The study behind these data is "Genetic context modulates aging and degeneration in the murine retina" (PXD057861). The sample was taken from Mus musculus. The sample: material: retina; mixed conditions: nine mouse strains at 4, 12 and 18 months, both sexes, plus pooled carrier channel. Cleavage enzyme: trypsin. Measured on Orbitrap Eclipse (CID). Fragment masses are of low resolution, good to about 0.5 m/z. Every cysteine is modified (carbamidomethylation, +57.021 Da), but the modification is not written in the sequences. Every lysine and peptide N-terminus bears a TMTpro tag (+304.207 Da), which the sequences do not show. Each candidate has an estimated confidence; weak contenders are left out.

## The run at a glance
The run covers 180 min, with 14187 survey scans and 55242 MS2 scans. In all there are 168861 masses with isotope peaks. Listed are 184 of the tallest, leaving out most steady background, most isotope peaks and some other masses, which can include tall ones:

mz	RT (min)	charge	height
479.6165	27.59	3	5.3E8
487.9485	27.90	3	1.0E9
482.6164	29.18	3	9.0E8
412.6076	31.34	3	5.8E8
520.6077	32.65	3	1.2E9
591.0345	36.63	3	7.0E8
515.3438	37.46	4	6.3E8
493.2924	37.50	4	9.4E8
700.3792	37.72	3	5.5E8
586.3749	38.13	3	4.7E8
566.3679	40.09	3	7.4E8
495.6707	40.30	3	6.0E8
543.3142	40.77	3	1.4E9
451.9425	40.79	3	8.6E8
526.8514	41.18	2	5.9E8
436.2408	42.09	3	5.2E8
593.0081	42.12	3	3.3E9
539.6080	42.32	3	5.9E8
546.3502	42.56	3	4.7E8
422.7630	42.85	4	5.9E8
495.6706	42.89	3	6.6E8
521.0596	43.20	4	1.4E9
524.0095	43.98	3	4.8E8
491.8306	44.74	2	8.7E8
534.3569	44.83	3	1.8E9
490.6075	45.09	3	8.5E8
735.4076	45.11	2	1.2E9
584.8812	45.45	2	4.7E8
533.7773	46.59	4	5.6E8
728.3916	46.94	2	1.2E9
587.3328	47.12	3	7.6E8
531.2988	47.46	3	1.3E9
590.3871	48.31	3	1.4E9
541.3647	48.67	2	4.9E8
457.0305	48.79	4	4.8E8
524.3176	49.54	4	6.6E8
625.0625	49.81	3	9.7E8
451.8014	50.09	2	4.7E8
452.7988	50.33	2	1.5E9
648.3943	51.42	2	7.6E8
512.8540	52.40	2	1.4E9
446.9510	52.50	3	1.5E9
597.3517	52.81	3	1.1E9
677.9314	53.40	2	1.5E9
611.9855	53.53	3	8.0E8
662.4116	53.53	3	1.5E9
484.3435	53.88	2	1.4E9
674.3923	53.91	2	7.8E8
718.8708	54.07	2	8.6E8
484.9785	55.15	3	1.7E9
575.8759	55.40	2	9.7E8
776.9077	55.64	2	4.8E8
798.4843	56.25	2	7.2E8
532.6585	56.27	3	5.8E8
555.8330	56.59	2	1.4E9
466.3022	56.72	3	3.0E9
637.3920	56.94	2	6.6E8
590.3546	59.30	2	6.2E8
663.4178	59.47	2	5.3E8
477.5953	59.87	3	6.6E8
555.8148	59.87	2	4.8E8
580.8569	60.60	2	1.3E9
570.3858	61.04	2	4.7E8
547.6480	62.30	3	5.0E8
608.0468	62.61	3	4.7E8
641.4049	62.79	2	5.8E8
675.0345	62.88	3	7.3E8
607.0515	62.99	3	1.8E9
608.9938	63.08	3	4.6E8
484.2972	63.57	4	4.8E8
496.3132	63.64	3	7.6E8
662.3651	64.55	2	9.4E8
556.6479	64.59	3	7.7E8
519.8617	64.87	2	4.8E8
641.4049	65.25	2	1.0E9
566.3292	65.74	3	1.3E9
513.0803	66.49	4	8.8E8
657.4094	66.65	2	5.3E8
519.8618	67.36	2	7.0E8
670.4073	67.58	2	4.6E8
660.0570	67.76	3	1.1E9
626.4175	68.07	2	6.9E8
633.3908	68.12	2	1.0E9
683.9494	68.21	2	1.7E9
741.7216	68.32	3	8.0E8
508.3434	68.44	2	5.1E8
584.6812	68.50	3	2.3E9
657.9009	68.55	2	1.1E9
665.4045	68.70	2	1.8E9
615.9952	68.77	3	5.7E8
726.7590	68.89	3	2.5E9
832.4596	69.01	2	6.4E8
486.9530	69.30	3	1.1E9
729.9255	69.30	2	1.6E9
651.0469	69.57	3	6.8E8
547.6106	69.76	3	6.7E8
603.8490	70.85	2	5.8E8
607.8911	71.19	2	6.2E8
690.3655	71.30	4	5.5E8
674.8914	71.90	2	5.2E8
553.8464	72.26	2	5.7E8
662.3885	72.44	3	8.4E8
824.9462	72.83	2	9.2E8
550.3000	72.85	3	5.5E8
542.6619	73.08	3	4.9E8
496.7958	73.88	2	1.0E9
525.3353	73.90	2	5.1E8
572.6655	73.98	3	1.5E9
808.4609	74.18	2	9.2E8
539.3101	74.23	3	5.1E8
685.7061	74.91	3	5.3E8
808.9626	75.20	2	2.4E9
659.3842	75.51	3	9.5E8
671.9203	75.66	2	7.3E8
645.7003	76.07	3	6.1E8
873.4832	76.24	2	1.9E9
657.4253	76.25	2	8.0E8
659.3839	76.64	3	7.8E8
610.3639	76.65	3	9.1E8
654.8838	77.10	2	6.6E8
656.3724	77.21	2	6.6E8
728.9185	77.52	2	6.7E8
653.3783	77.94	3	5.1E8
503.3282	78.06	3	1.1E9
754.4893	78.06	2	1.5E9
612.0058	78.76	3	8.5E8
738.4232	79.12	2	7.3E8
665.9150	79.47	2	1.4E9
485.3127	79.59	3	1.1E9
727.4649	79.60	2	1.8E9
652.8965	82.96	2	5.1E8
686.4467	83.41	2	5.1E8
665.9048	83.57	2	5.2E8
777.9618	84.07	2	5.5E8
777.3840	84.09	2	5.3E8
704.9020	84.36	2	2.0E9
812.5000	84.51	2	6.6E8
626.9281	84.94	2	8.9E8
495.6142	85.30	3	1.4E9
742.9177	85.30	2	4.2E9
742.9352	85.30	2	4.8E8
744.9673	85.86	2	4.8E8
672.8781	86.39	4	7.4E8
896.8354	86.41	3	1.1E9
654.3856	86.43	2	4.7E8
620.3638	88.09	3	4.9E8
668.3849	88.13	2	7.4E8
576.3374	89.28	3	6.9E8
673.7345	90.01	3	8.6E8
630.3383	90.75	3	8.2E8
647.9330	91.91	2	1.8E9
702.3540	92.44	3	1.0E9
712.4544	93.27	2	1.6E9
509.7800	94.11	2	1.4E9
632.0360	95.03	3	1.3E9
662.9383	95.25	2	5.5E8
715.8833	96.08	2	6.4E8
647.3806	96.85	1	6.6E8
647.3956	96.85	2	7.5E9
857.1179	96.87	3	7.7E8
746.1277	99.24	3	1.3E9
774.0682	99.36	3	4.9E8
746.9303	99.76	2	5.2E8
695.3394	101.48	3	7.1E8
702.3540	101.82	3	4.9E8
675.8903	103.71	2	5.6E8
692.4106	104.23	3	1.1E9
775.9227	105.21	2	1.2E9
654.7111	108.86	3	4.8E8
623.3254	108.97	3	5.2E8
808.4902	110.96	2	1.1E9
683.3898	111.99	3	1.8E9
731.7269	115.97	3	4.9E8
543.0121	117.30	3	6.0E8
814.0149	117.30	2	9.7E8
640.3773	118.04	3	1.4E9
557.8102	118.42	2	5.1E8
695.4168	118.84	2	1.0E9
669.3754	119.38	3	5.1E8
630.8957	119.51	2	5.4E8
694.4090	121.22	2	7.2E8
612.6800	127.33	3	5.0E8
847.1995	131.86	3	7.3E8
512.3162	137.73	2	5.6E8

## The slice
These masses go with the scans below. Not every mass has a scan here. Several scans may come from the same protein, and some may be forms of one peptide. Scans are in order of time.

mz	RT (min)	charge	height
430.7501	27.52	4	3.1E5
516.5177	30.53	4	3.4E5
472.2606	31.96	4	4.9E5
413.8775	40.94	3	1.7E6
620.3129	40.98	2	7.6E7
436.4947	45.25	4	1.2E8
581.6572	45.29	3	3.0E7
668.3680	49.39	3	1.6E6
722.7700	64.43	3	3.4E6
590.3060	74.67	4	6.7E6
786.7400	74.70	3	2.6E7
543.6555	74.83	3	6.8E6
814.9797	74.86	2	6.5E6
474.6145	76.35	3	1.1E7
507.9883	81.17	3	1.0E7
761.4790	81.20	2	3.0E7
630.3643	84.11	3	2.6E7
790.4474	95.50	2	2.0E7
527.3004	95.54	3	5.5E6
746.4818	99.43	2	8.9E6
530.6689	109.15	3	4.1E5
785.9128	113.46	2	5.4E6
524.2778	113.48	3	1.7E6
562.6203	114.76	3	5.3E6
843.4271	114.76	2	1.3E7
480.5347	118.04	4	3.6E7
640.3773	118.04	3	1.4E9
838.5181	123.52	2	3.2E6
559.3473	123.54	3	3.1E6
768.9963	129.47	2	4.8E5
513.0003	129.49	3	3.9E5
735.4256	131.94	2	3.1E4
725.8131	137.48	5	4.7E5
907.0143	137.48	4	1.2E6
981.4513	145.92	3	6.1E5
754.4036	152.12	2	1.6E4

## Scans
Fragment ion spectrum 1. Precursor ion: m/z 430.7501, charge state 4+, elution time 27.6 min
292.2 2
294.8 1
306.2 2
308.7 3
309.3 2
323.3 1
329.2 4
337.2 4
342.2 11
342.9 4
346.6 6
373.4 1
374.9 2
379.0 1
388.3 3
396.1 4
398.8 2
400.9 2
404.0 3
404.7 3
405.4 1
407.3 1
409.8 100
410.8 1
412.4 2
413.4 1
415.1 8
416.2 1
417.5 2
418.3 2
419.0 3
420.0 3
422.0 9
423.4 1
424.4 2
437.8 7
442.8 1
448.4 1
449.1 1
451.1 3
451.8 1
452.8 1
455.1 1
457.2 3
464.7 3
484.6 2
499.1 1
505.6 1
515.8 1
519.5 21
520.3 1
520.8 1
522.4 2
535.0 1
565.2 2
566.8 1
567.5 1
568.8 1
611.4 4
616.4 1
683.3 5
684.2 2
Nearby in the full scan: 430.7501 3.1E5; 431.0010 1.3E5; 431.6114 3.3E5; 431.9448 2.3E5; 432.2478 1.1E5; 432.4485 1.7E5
Possible peptides:
  HKYPEQPGR (strong)
From: Retinoic acid receptor RXR-alpha (Rxra, P28700)
Interpreted peaks: [(329.2, "y3"), (342.2, "y6++"), (422.0, "b5+++"), (457.2, "y4"), (519.5, "b3++"), (683.3, "y6"), (684.2, "y6 M+1")]

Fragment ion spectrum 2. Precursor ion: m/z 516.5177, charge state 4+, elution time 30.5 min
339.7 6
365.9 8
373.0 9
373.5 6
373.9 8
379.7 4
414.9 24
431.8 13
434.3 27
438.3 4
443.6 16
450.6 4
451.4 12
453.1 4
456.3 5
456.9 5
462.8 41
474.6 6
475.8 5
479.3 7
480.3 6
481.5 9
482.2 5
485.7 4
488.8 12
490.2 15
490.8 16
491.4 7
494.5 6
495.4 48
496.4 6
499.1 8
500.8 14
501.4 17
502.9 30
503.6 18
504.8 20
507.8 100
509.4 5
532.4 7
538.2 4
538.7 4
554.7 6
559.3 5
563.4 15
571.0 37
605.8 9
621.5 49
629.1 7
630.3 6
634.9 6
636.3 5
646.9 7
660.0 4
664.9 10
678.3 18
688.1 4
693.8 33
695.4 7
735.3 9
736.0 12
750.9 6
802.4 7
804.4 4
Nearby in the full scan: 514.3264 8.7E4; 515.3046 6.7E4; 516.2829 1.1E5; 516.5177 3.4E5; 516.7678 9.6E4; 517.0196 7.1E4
Possible peptides:
  EEDGSTCLHHAAK (very strong)
From: Histone-lysine N-methyltransferase EHMT2 (Ehmt2, Q9Z148)
Interpreted peaks: [(414.9, "y8+++"), (451.4, "y1"), (490.8, "y6++"), (501.4, "y11+++"), (563.4, "b2"), (571.0, "y7++"), (621.5, "y8++"), (664.9, "y9++"), (678.3, "b3"), (693.8, "y10++"), (735.3, "b4"), (736.0, "b10++")]

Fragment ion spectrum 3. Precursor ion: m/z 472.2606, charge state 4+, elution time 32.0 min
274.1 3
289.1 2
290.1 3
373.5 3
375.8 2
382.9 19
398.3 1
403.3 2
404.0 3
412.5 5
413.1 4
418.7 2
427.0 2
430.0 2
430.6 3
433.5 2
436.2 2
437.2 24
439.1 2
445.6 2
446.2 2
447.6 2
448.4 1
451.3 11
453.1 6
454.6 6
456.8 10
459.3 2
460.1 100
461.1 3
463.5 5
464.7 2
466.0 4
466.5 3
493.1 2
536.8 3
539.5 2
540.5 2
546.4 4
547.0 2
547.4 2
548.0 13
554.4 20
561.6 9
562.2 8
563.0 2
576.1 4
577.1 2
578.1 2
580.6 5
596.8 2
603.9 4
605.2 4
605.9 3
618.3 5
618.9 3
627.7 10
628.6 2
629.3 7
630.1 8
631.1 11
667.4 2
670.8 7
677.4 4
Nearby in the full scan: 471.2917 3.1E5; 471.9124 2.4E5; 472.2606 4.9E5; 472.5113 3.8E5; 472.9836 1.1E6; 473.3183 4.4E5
Possible peptides:
  QLMHNGHPSEK (very strong)
From: Spectrin beta chain, non-erythrocytic 1 (Sptbn1, Q62261)
Interpreted peaks: [(382.9, "y4++"), (451.3, "y1 or y5++"), (546.4, "b2"), (562.2, "b7++ or y2-H2O"), (677.4, "b3")]

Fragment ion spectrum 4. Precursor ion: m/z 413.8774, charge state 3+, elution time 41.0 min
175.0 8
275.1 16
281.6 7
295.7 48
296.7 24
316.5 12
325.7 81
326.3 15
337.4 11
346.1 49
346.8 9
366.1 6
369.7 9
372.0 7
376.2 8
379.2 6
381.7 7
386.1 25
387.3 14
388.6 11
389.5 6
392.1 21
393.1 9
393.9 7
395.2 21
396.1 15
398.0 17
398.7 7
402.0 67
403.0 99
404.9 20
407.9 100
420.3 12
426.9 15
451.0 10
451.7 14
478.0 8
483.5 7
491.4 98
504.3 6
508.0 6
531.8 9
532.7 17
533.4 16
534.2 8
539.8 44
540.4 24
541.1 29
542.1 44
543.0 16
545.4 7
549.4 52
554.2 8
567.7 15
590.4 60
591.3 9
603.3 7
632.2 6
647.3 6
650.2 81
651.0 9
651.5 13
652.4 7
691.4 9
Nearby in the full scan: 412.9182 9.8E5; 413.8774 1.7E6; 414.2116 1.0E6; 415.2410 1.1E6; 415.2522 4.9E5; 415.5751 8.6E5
Possible peptides:
  DAVTYTEH (strong)
From: Histone H4 (H4c1, P62806)
Interpreted peaks: [(275.1, "y4++"), (325.7, "y5++"), (346.1, "b4++"), (386.1, "y3"), (407.9, "p-H2O+++"), (420.3, "b1"), (491.4, "b2"), (549.4, "y4"), (590.4, "b3"), (591.3, "b3 M+1"), (650.2, "y5"), (691.4, "b4")]

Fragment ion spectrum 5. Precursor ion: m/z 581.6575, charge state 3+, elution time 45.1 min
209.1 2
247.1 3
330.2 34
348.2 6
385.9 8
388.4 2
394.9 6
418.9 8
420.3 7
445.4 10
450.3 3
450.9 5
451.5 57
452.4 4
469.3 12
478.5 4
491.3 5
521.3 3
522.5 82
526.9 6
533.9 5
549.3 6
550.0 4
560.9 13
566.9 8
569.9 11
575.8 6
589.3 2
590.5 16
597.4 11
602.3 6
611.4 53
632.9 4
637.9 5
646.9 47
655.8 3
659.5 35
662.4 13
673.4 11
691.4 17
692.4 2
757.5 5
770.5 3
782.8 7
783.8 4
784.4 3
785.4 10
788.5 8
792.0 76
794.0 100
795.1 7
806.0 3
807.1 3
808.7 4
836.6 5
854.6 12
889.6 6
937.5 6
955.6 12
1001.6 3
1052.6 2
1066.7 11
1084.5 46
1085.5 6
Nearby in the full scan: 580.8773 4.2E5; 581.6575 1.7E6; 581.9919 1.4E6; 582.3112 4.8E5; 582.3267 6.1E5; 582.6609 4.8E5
Relative to scan 4, the neutral mass is about 503.34 Da heavier. Recurring here: that scan's b1, b2, b3 and b4. Moved by the same mass, divided by the ion's charge: that scan's y3 to 889.6 (y5 here), y4 to 1052.6 (y6 here), y4++ to 526.9 (y6++ here).
Possible peptides:
  DAVTYTEHAK (very strong)
From: Histone H4 (H4c1, P62806)
Interpreted peaks: [(330.2, "y3++"), (394.9, "y4++"), (418.9, "b5-H2O++"), (420.3, "b1"), (445.4, "y5++"), (451.5, "y1"), (452.4, "y1 M+1"), (469.3, "b6-H2O++"), (478.5, "b6++"), (491.3, "b2"), (522.5, "y2"), (526.9, "y6++"), (533.9, "b7-H2O++"), (590.5, "b3"), (611.4, "b8++"), (646.9, "b9++"), (659.5, "y3"), (662.4, "y9++"), (673.4, "b4-H2O"), (691.4, "b4"), (692.4, "b4 M+1"), (788.5, "y4"), (836.6, "b5-H2O"), (854.6, "b5"), (889.6, "y5"), (955.6, "b6"), (1052.6, "y6"), (1066.7, "b7-H2O"), (1084.5, "b7"), (1085.5, "b7 M+1")]

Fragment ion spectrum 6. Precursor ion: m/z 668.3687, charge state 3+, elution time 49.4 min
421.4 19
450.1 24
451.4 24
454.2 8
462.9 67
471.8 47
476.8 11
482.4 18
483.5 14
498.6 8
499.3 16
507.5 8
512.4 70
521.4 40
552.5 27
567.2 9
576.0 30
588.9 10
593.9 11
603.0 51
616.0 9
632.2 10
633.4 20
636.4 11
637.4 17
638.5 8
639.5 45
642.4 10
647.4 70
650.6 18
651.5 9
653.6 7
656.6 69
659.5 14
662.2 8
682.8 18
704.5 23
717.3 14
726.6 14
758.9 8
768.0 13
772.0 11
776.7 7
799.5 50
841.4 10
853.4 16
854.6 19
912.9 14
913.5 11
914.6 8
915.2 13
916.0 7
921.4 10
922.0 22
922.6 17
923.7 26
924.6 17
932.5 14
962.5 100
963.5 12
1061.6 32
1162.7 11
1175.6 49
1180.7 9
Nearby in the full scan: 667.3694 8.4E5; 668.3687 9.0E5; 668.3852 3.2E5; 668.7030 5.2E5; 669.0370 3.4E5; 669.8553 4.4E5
Possible peptides:
  ALTNHTVYCSTK (very strong)
From: L-xylulose reductase (Dcxr, Q91X52)
Interpreted peaks: [(421.4, "b5++"), (451.4, "y1"), (462.9, "b6-H2O++"), (471.8, "b6++"), (512.4, "b7-H2O++"), (521.4, "b7++"), (552.5, "y2"), (593.9, "b8-H2O++"), (603.0, "b8++"), (639.5, "y3"), (650.6, "y8++"), (704.5, "b4"), (726.6, "b10++"), (768.0, "b11-H2O++"), (799.5, "y4"), (962.5, "y5"), (963.5, "y5 M+1"), (1061.6, "y6"), (1162.7, "y7")]

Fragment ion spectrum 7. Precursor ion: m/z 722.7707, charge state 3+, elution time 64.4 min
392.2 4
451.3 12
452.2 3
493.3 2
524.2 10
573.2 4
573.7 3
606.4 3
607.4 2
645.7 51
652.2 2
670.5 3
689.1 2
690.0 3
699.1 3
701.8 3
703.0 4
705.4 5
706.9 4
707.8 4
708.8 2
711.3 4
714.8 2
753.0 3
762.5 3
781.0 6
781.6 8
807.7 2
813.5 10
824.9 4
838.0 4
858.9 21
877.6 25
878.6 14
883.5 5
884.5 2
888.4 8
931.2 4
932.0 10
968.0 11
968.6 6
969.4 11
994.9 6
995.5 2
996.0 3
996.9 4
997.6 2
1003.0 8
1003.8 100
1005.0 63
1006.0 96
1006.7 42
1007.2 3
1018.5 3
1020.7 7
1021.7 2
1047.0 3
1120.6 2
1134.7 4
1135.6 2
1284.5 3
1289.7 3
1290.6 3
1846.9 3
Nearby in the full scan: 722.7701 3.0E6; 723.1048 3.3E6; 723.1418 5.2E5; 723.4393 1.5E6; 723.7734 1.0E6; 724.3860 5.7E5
Possible peptides:
  STIGVDGSVYKK (very strong)
From: Hexokinase-2 (Hk2, O08528)
Interpreted peaks: [(392.2, "b1"), (451.3, "y1"), (452.2, "y1 M+1"), (493.3, "b2"), (524.2, "y3++"), (606.4, "b3"), (645.7, "y6++"), (703.0, "y7++"), (762.5, "b5"), (781.0, "y9++"), (858.9, "b11++"), (877.6, "b6"), (878.6, "b6 M+1"), (883.5, "y2"), (884.5, "y2 M+1"), (888.4, "y11++"), (1120.6, "b9"), (1289.7, "y6"), (1290.6, "y6 M+1")]

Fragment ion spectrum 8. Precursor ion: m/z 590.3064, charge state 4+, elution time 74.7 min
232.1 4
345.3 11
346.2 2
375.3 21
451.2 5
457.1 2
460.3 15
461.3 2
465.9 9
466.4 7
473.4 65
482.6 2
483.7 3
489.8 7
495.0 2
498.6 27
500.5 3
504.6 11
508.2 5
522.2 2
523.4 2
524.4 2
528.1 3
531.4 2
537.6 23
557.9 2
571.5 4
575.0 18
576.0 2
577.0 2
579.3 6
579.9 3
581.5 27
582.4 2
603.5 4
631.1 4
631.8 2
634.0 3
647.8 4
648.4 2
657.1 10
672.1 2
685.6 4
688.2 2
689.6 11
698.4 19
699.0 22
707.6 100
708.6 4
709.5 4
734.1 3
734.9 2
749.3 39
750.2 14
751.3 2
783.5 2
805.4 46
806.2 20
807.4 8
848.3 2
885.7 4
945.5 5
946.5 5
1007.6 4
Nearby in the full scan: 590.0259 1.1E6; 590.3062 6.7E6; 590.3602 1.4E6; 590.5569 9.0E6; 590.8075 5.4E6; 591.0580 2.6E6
Possible peptides:
  NALVSHLDGTTPVCEDIGR (very strong)
From: Cytochrome b-c1 complex subunit 1, mitochondrial (Uqcrc1, Q9CZ13)
Interpreted peaks: [(232.1, "y2"), (345.3, "y3"), (375.3, "y6++"), (460.3, "y4"), (461.3, "y4 M+1"), (473.4, "y8++"), (603.5, "b3"), (657.1, "b10++"), (698.4, "b11-H2O++"), (707.6, "b11++"), (749.3, "y6"), (750.2, "y6 M+1"), (805.4, "b13++"), (885.7, "b14++"), (945.5, "y8"), (1007.6, "b16++")]

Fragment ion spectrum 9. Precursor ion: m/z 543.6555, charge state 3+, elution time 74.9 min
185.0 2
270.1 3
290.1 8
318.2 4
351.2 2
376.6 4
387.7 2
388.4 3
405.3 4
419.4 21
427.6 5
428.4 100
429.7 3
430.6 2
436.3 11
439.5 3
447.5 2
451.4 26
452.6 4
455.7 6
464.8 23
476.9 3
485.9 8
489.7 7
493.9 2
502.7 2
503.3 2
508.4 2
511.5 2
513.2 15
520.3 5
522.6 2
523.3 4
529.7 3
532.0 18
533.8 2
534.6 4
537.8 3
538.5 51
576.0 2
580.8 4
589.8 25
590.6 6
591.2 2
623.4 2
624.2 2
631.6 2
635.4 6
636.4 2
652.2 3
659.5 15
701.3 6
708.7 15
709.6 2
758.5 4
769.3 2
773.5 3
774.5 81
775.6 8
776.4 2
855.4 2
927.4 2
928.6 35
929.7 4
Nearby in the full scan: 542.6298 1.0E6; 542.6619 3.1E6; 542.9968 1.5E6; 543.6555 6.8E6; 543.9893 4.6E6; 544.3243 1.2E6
Possible peptides:
  AIGIDPGYSK (very strong)
From: Small glutamine-rich tetratricopeptide repeat-containing protein alpha (Sgta, Q8BJU0)
Interpreted peaks: [(419.4, "y5-H2O++"), (428.4, "y5++"), (436.3, "b6++"), (451.4, "y1"), (452.6, "y1 M+1"), (464.8, "b7++"), (485.9, "y6++"), (538.5, "y2"), (589.8, "b9++"), (659.5, "b4"), (758.5, "y4"), (774.5, "b5"), (775.6, "b5 M+1"), (928.6, "b7"), (929.7, "b7 M+1")]

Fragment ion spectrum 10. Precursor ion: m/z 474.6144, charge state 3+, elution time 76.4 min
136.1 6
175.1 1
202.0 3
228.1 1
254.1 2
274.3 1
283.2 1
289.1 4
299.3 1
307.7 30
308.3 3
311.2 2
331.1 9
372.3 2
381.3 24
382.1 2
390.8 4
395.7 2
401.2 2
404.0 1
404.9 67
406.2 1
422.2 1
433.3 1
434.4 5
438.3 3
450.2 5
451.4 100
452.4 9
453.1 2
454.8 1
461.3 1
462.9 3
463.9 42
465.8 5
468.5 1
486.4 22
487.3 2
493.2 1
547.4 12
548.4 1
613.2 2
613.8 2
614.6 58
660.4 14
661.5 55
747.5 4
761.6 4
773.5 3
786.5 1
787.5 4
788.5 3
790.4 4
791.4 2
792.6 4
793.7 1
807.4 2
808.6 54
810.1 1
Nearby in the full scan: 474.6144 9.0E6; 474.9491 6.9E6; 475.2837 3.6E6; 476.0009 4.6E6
Possible peptides:
  GELGFYK (strong)
From: a variant or close relative of Spectrin beta chain, non-erythrocytic 1 (Sptbn1, Q62261)
Interpreted peaks: [(136.1, "immonium Y"), (307.7, "y2++"), (331.1, "b4++"), (381.3, "y3++"), (404.9, "b5++"), (434.4, "y1-NH3"), (451.4, "y1"), (452.4, "y1 M+1"), (486.4, "b6++"), (614.6, "y2"), (661.5, "b4"), (761.6, "y3"), (808.6, "b5")]

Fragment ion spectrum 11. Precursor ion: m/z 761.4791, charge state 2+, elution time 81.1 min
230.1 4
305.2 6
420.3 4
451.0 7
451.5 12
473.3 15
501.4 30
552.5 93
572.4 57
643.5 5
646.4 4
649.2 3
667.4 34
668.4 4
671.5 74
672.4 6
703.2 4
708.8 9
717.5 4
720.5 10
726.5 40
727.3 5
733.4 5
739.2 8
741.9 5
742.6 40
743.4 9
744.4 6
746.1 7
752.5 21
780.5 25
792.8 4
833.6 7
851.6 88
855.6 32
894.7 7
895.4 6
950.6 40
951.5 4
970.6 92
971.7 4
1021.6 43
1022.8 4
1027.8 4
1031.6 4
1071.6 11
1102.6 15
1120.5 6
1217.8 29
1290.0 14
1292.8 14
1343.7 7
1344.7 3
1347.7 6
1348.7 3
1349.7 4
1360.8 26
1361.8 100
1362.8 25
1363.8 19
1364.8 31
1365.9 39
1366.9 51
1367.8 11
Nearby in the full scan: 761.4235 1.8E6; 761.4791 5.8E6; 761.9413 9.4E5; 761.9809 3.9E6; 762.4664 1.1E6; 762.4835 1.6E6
Possible peptides:
  PVAVALDTK (strong)
From: Pyruvate kinase PKM (Pkm, P52480)
Interpreted peaks: [(451.5, "y1"), (473.3, "a2"), (501.4, "b2"), (552.5, "y2"), (572.4, "b3"), (643.5, "a4"), (667.4, "y3"), (668.4, "y3 M+1"), (671.5, "b4"), (672.4, "b4 M+1"), (742.6, "b5"), (752.5, "p-H2O++"), (780.5, "y4"), (833.6, "y5-H2O"), (851.6, "y5"), (855.6, "b6"), (950.6, "y6"), (951.5, "y6 M+1"), (970.6, "b7"), (971.7, "b7 M+1"), (1021.6, "y7"), (1022.8, "y7 M+1"), (1071.6, "b8"), (1102.6, "y8-H2O")]

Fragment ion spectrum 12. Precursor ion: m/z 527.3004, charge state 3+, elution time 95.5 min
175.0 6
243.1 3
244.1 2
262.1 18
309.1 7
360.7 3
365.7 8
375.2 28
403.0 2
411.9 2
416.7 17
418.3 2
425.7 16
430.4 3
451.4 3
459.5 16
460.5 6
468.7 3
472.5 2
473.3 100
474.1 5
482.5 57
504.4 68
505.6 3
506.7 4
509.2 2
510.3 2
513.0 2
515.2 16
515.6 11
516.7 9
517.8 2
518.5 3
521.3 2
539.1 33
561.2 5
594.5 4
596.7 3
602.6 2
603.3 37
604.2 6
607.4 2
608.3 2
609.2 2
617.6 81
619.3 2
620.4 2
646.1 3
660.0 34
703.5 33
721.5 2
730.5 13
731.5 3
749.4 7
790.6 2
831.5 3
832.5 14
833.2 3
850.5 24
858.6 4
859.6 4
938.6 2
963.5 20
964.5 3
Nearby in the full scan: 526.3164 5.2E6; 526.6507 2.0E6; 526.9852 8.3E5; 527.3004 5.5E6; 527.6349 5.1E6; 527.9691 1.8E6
Possible peptides:
  LSDETLLEISR (very strong)
From: Hexokinase-2 (Hk2, O08528)
Interpreted peaks: [(175.0, "y1"), (262.1, "y2"), (365.7, "y6++"), (375.2, "y3"), (416.7, "y7++ or b5-H2O++"), (418.3, "b1"), (425.7, "b5++"), (473.3, "b6-H2O++"), (482.5, "b6++"), (504.4, "y4"), (539.1, "b7++"), (594.5, "b8-H2O++"), (603.3, "b8++"), (617.6, "y5"), (660.0, "b9++"), (703.5, "b10++"), (730.5, "y6"), (749.4, "b4"), (831.5, "y7"), (832.5, "b5-H2O"), (850.5, "b5"), (963.5, "b6"), (964.5, "b6 M+1")]

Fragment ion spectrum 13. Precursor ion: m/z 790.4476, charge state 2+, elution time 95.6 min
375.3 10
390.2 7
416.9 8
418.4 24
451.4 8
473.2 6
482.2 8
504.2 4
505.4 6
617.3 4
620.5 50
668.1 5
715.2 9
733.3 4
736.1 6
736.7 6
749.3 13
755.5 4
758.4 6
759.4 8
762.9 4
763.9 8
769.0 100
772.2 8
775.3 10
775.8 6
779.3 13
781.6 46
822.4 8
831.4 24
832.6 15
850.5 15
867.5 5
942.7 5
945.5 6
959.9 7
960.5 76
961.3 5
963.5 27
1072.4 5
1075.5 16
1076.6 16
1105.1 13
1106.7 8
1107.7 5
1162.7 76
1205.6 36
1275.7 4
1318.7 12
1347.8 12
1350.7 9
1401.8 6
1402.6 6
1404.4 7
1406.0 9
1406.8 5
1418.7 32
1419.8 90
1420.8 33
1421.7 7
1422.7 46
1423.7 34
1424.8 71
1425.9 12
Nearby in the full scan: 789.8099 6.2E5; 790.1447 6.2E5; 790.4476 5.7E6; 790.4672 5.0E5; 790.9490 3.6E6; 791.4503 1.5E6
Same neutral mass as scan 12, in a different charge state and at about the same time. Shared peaks include scan 12's b1, b4, b5, b6, y3, y4, y5 and y7.
Possible peptides:
  LSDETLLEISR (very strong)
From: Hexokinase-2 (Hk2, O08528)
Interpreted peaks: [(375.3, "y3"), (390.2, "a1"), (418.4, "b1"), (504.2, "y4"), (505.4, "b2"), (617.3, "y5"), (620.5, "b3"), (749.3, "b4"), (781.6, "p-H2O++"), (822.4, "a5"), (831.4, "y7"), (832.6, "y7 M+1"), (850.5, "b5"), (945.5, "b6-H2O"), (960.5, "y8"), (963.5, "b6"), (1075.5, "y9"), (1076.6, "b7"), (1162.7, "y10"), (1205.6, "b8"), (1318.7, "b9")]

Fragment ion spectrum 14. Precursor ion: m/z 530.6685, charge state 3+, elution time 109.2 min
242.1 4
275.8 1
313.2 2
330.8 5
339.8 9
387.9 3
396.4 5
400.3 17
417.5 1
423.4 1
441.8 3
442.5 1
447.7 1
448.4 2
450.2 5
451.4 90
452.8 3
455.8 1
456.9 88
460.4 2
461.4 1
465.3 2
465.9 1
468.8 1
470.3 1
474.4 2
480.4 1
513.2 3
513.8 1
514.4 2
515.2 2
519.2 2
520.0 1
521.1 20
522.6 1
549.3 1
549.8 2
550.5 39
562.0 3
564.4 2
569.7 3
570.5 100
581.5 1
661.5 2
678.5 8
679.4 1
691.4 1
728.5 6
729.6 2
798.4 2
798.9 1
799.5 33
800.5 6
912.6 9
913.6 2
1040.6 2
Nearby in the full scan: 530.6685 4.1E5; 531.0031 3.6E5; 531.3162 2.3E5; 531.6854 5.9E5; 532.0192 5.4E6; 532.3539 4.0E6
Possible peptides:
  YLFALQVK (very strong)
From: FERM, ARHGEF and pleckstrin domain-containing protein 1 (Farp1, F8VPU2)
Interpreted peaks: [(339.8, "y3++"), (396.4, "y4++"), (400.3, "b4++"), (451.4, "y1"), (456.9, "b5++"), (521.1, "b6++"), (550.5, "y2"), (570.5, "b7++"), (661.5, "y3-NH3"), (678.5, "y3"), (679.4, "y3 M+1"), (728.5, "b3"), (729.6, "b3 M+1"), (799.5, "b4"), (800.5, "b4 M+1"), (912.6, "b5"), (913.6, "b5 M+1"), (1040.6, "b6")]

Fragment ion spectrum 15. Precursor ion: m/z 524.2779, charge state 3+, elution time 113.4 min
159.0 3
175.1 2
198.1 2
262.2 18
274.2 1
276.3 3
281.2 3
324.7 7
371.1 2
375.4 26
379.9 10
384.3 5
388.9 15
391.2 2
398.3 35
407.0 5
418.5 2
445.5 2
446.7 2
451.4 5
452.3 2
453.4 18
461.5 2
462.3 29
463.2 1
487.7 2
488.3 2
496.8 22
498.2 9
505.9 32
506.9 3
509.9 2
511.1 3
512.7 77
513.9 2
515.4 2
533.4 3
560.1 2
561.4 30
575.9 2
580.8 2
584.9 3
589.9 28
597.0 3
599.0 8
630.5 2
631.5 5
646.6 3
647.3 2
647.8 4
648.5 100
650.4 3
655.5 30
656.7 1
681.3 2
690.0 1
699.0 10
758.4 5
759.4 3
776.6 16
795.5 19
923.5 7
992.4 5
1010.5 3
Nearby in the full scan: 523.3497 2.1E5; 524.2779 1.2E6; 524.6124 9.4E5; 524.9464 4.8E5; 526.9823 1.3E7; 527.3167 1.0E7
Possible peptides:
  LDDFQSWLSR (very strong)
From: Spectrin beta chain, non-erythrocytic 1 (Sptbn1, Q62261)
Interpreted peaks: [(175.1, "y1"), (262.2, "y2"), (375.4, "y3"), (379.9, "y6-H2O++"), (388.9, "y6++"), (398.3, "b4++"), (418.5, "b1"), (453.4, "b5-H2O++ or y7-H2O++"), (462.3, "y7++ or b5++"), (496.8, "b6-H2O++"), (505.9, "b6++"), (533.4, "b2"), (561.4, "y4"), (589.9, "b7-H2O++"), (599.0, "b7++"), (646.6, "b8-H2O++"), (648.5, "y5 or b3"), (655.5, "b8++"), (699.0, "b9++"), (776.6, "y6"), (795.5, "b4"), (1010.5, "b6")]

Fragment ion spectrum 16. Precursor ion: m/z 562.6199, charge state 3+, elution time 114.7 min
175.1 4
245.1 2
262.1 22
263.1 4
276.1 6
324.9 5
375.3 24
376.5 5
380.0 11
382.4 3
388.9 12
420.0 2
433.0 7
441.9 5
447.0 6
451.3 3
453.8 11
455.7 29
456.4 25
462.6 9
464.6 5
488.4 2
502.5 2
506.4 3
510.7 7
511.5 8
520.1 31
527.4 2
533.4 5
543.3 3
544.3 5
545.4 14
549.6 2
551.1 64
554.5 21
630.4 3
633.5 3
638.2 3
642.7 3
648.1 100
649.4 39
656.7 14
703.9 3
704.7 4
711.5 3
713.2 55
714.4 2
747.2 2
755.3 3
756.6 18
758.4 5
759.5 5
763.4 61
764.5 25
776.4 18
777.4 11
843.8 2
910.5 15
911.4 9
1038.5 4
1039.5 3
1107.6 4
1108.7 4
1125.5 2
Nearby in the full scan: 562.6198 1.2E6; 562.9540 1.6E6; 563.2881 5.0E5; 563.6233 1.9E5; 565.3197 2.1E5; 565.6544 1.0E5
Against scan 15, the neutral mass is about 115.03 Da heavier. The peaks in common include that scan's y1, y2, y3, y6 and y6++. Shifted by that mass, divided by the ion's charge: that scan's b1 to 533.4 (b2 here), b4 to 910.5 (b5 here), b4++ to 455.7 (b5++ here), b6 to 1125.5 (b7 here), b7++ to 656.7 (b8++ here).
Possible peptides:
  DLDDFQSWLSR (very strong)
From: Spectrin beta chain, non-erythrocytic 1 (Sptbn1, Q62261)
Interpreted peaks: [(175.1, "y1"), (245.1, "y2-NH3"), (262.1, "y2"), (375.3, "y3"), (376.5, "y3 M+1"), (380.0, "y6-H2O++ or y6-NH3++"), (388.9, "y6++"), (455.7, "b5++"), (462.6, "y7++"), (520.1, "y8++ or b6++"), (533.4, "b2"), (543.3, "y4-H2O"), (544.3, "y4-NH3"), (554.5, "b7-H2O++"), (656.7, "b8++"), (703.9, "b9-H2O++"), (713.2, "b9++"), (756.6, "b10++"), (758.4, "y6-H2O"), (763.4, "b4"), (764.5, "b4 M+1"), (776.4, "y6"), (777.4, "y6 M+1"), (910.5, "b5"), (911.4, "b5 M+1"), (1107.6, "b7-H2O"), (1125.5, "b7")]

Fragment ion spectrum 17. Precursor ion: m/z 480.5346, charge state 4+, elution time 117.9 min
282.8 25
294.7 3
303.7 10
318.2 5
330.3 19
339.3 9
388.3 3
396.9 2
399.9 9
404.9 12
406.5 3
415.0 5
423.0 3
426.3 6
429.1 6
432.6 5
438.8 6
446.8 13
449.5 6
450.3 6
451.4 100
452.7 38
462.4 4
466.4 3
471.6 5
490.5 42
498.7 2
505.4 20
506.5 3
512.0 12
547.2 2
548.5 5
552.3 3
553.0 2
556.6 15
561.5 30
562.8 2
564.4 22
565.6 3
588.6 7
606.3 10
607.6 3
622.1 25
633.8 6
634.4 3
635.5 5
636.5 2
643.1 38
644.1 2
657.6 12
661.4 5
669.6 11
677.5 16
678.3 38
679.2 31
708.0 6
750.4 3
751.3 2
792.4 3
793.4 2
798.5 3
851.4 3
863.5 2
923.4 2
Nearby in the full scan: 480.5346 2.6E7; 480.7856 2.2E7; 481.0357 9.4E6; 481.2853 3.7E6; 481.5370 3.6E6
Possible peptides:
  TVTAMDVVYALK (very strong)
From: Histone H4 (H4c1, P62806)
Interpreted peaks: [(282.8, "y2++"), (303.7, "b3++"), (339.3, "b4++"), (399.9, "y4++"), (404.9, "b5++"), (451.4, "y1"), (462.4, "b6++"), (505.4, "b2"), (506.5, "b2 M+1"), (512.0, "b7++"), (556.6, "y7++"), (561.5, "b8++"), (564.4, "y2"), (565.6, "y2 M+1"), (606.3, "b3"), (622.1, "y8++"), (635.5, "y3"), (636.5, "y3 M+1"), (643.1, "b9++"), (657.6, "y9++"), (669.6, "b10-H2O++"), (677.5, "b4"), (678.3, "b10++"), (708.0, "y10++"), (798.5, "y4"), (923.4, "b6")]

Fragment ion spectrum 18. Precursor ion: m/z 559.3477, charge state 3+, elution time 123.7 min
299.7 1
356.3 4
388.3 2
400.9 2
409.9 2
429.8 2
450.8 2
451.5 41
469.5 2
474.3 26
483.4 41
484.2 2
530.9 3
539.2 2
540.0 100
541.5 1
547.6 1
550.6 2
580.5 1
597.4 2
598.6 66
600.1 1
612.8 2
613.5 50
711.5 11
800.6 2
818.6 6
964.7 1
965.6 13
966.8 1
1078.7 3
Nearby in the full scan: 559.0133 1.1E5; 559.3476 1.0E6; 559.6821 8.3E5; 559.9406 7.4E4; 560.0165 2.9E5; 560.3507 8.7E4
Possible peptides:
  IIADTFLFK (very strong)
From: Isopentenyl-diphosphate Delta-isomerase 1 (Idi1, P58044)
Interpreted peaks: [(356.3, "y3++"), (409.9, "b5++"), (429.8, "y4++"), (451.5, "y1"), (474.3, "b6-H2O++"), (483.4, "b6++"), (530.9, "b7-H2O++"), (540.0, "b7++"), (598.6, "y2"), (613.5, "b8++"), (711.5, "y3"), (818.6, "b5"), (965.6, "b6"), (966.8, "b6 M+1"), (1078.7, "b7")]

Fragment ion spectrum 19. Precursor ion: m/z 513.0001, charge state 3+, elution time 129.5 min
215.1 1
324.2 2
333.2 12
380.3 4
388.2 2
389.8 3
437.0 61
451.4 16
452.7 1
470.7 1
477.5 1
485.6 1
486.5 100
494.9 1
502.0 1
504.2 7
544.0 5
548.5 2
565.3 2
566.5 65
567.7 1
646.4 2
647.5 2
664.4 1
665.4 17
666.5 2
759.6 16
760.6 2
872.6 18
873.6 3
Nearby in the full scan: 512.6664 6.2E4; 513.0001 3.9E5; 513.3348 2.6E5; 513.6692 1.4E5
Possible peptides:
  LLDLLVDK (very strong)
From: ATPase family, AAA domain containing 2B (Atad2b, E9Q166)
Interpreted peaks: [(333.2, "y3++"), (380.3, "b4++"), (389.8, "y4++"), (437.0, "b5++"), (451.4, "y1"), (486.5, "b6++"), (504.2, "y6++"), (544.0, "b7++"), (566.5, "y2"), (646.4, "b3"), (647.5, "y3-H2O"), (665.4, "y3"), (666.5, "y3 M+1"), (759.6, "b4"), (760.6, "b4 M+1"), (872.6, "b5")]

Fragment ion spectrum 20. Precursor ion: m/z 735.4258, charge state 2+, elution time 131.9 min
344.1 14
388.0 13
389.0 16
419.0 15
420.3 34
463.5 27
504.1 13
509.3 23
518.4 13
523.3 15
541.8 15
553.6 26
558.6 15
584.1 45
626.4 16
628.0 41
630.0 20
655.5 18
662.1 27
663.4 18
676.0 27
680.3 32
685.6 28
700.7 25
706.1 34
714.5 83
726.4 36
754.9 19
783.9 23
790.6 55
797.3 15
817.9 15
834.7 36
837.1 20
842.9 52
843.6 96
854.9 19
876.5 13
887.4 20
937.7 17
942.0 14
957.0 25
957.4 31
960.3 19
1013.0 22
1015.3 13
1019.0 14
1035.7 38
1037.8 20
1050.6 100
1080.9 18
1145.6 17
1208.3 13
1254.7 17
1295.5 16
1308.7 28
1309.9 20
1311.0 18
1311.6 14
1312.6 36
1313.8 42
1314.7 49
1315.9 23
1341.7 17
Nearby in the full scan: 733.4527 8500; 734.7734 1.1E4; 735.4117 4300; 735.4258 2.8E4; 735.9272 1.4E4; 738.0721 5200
Possible peptides:
  DIFGGLAGFLR (strong)
From: Large neutral amino acids transporter small subunit 2 (Slc7a8, Q9QXW9)
Interpreted peaks: [(420.3, "b1"), (680.3, "b3"), (726.4, "p-H2O++"), (790.6, "y8"), (937.7, "y9"), (1035.7, "b8"), (1050.6, "y10")]

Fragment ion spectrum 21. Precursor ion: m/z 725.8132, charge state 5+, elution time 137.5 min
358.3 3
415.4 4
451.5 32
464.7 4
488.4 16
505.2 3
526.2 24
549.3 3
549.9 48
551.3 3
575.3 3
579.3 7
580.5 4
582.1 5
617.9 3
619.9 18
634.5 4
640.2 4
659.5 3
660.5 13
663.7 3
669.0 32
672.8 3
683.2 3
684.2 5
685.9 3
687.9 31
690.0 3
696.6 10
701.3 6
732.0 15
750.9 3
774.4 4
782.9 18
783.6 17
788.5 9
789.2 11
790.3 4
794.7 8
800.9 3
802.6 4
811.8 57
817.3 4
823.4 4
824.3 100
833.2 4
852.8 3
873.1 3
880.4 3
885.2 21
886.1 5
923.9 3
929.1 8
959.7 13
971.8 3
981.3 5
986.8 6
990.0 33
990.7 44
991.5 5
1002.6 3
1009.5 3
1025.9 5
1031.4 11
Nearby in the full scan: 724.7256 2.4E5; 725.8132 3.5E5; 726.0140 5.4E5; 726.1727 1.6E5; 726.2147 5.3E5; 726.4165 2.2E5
Possible peptides:
  KPLDDTLALAPLFGPPLESAFDEQK (very strong)
From: SH3-containing GRB2-like protein 3-interacting protein 1 (Sgip1, Q8VD37)
Interpreted peaks: [(451.5, "y1"), (579.3, "y2"), (696.6, "b7++"), (732.0, "b8++"), (782.9, "y11++"), (788.5, "b9++"), (811.8, "y12++"), (823.4, "y4"), (824.3, "b10++"), (885.2, "y13++"), (929.1, "b12++"), (990.0, "y15++"), (1031.4, "b14++")]

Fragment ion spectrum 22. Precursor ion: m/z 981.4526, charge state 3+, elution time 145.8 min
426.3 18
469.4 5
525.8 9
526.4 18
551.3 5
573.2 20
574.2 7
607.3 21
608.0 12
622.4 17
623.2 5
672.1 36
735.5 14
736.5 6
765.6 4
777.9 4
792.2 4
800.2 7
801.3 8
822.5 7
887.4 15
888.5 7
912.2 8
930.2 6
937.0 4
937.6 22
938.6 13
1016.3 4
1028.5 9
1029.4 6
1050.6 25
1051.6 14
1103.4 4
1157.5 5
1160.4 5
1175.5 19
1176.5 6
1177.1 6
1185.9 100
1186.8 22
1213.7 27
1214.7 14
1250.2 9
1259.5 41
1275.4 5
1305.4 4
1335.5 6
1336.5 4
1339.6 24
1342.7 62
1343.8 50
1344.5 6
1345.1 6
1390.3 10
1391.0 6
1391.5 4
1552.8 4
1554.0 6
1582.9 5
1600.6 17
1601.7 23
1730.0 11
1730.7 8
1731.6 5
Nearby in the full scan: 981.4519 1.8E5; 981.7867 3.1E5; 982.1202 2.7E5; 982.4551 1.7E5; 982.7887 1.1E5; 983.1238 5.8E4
Possible peptides: none found

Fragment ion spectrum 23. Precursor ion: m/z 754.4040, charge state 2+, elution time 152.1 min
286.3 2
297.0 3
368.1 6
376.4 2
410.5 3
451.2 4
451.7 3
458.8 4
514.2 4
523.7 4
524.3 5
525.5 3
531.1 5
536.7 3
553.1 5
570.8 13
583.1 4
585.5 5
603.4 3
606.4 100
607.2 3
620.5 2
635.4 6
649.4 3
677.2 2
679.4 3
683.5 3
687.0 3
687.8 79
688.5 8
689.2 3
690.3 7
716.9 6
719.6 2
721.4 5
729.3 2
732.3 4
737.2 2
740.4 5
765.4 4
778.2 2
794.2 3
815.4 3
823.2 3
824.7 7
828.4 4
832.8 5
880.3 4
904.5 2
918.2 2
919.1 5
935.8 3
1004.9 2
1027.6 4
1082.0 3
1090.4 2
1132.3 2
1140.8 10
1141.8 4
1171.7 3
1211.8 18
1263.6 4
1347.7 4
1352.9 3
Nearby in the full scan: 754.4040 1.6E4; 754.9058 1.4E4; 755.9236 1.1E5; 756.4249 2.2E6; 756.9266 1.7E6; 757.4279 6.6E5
Possible peptides:
  ITFVDFIAYD (weak)
  ITFVDFLAYD (weak)
The sequence fits with Ile and with Leu.
From: Glutathione S-transferase Mu 7 (Gstm7, Q80W21) (or a close relative)
Interpreted peaks, assuming the first: [(368.1, "y3"), (765.4, "b4"), (1027.6, "b6"), (1090.4, "y9"), (1140.8, "b7"), (1141.8, "b7 M+1"), (1211.8, "b8")]

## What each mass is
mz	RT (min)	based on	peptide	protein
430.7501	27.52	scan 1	HKYPEQPGR	Rxra
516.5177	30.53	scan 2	EEDGSTCLHHAAK	Ehmt2
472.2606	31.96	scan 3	QLMHNGHPSEK	Sptbn1
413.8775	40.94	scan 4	DAVTYTEH	H4c1
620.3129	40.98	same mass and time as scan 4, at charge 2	DAVTYTEH	H4c1
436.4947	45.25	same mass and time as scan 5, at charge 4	DAVTYTEHAK	H4c1
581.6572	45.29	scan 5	DAVTYTEHAK	H4c1
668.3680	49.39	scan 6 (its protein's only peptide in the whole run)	ALTNHTVYCSTK	Dcxr (rests on one peptide)
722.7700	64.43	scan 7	STIGVDGSVYKK	Hk2
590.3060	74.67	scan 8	NALVSHLDGTTPVCEDIGR	Uqcrc1
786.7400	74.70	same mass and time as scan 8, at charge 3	NALVSHLDGTTPVCEDIGR	Uqcrc1
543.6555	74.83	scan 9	AIGIDPGYSK	Sgta
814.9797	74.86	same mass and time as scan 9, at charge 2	AIGIDPGYSK	Sgta
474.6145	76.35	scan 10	GELGFYK	a variant or close relative of Sptbn1
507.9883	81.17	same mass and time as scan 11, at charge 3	PVAVALDTK	Pkm
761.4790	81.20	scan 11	PVAVALDTK	Pkm
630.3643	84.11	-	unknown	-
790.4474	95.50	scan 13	LSDETLLEISR	Hk2
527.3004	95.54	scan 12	LSDETLLEISR	Hk2
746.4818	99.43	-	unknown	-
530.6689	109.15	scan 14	YLFALQVK	Farp1
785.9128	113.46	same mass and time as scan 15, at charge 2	LDDFQSWLSR	Sptbn1
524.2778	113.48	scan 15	LDDFQSWLSR	Sptbn1
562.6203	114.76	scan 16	DLDDFQSWLSR	Sptbn1
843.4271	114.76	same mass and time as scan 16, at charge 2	DLDDFQSWLSR	Sptbn1
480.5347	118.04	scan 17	TVTAMDVVYALK	H4c1
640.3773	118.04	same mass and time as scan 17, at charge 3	TVTAMDVVYALK	H4c1
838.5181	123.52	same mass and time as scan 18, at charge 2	IIADTFLFK	Idi1
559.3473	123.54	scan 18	IIADTFLFK	Idi1
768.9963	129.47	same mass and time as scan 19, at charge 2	LLDLLVDK	Atad2b
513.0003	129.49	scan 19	LLDLLVDK	Atad2b
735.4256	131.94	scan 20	DIFGGLAGFLR	Slc7a8
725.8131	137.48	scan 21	KPLDDTLALAPLFGPPLESAFDEQK	Sgip1
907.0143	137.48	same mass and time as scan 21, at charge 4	KPLDDTLALAPLFGPPLESAFDEQK	Sgip1
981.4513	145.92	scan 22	unknown	-
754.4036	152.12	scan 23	ITFVDFIAYD (I or L uncertain)	Gstm7 (or a close relative)

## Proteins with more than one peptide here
- Scans 3, 10, 15 and 16: 4 peptides of Spectrin beta chain, non-erythrocytic 1 (Sptbn1, Q62261) or of its close relatives.
- Scans 4, 5 and 17: 3 peptides of Histone H4 (H4c1, P62806). These scans cover residues 69-78 and 81-92 of its 103 residues.
- Scans 7, 12 and 13: 2 peptides of Hexokinase-2 (Hk2, O08528). These scans cover residues 31-41 and 408-419 of its 917 residues.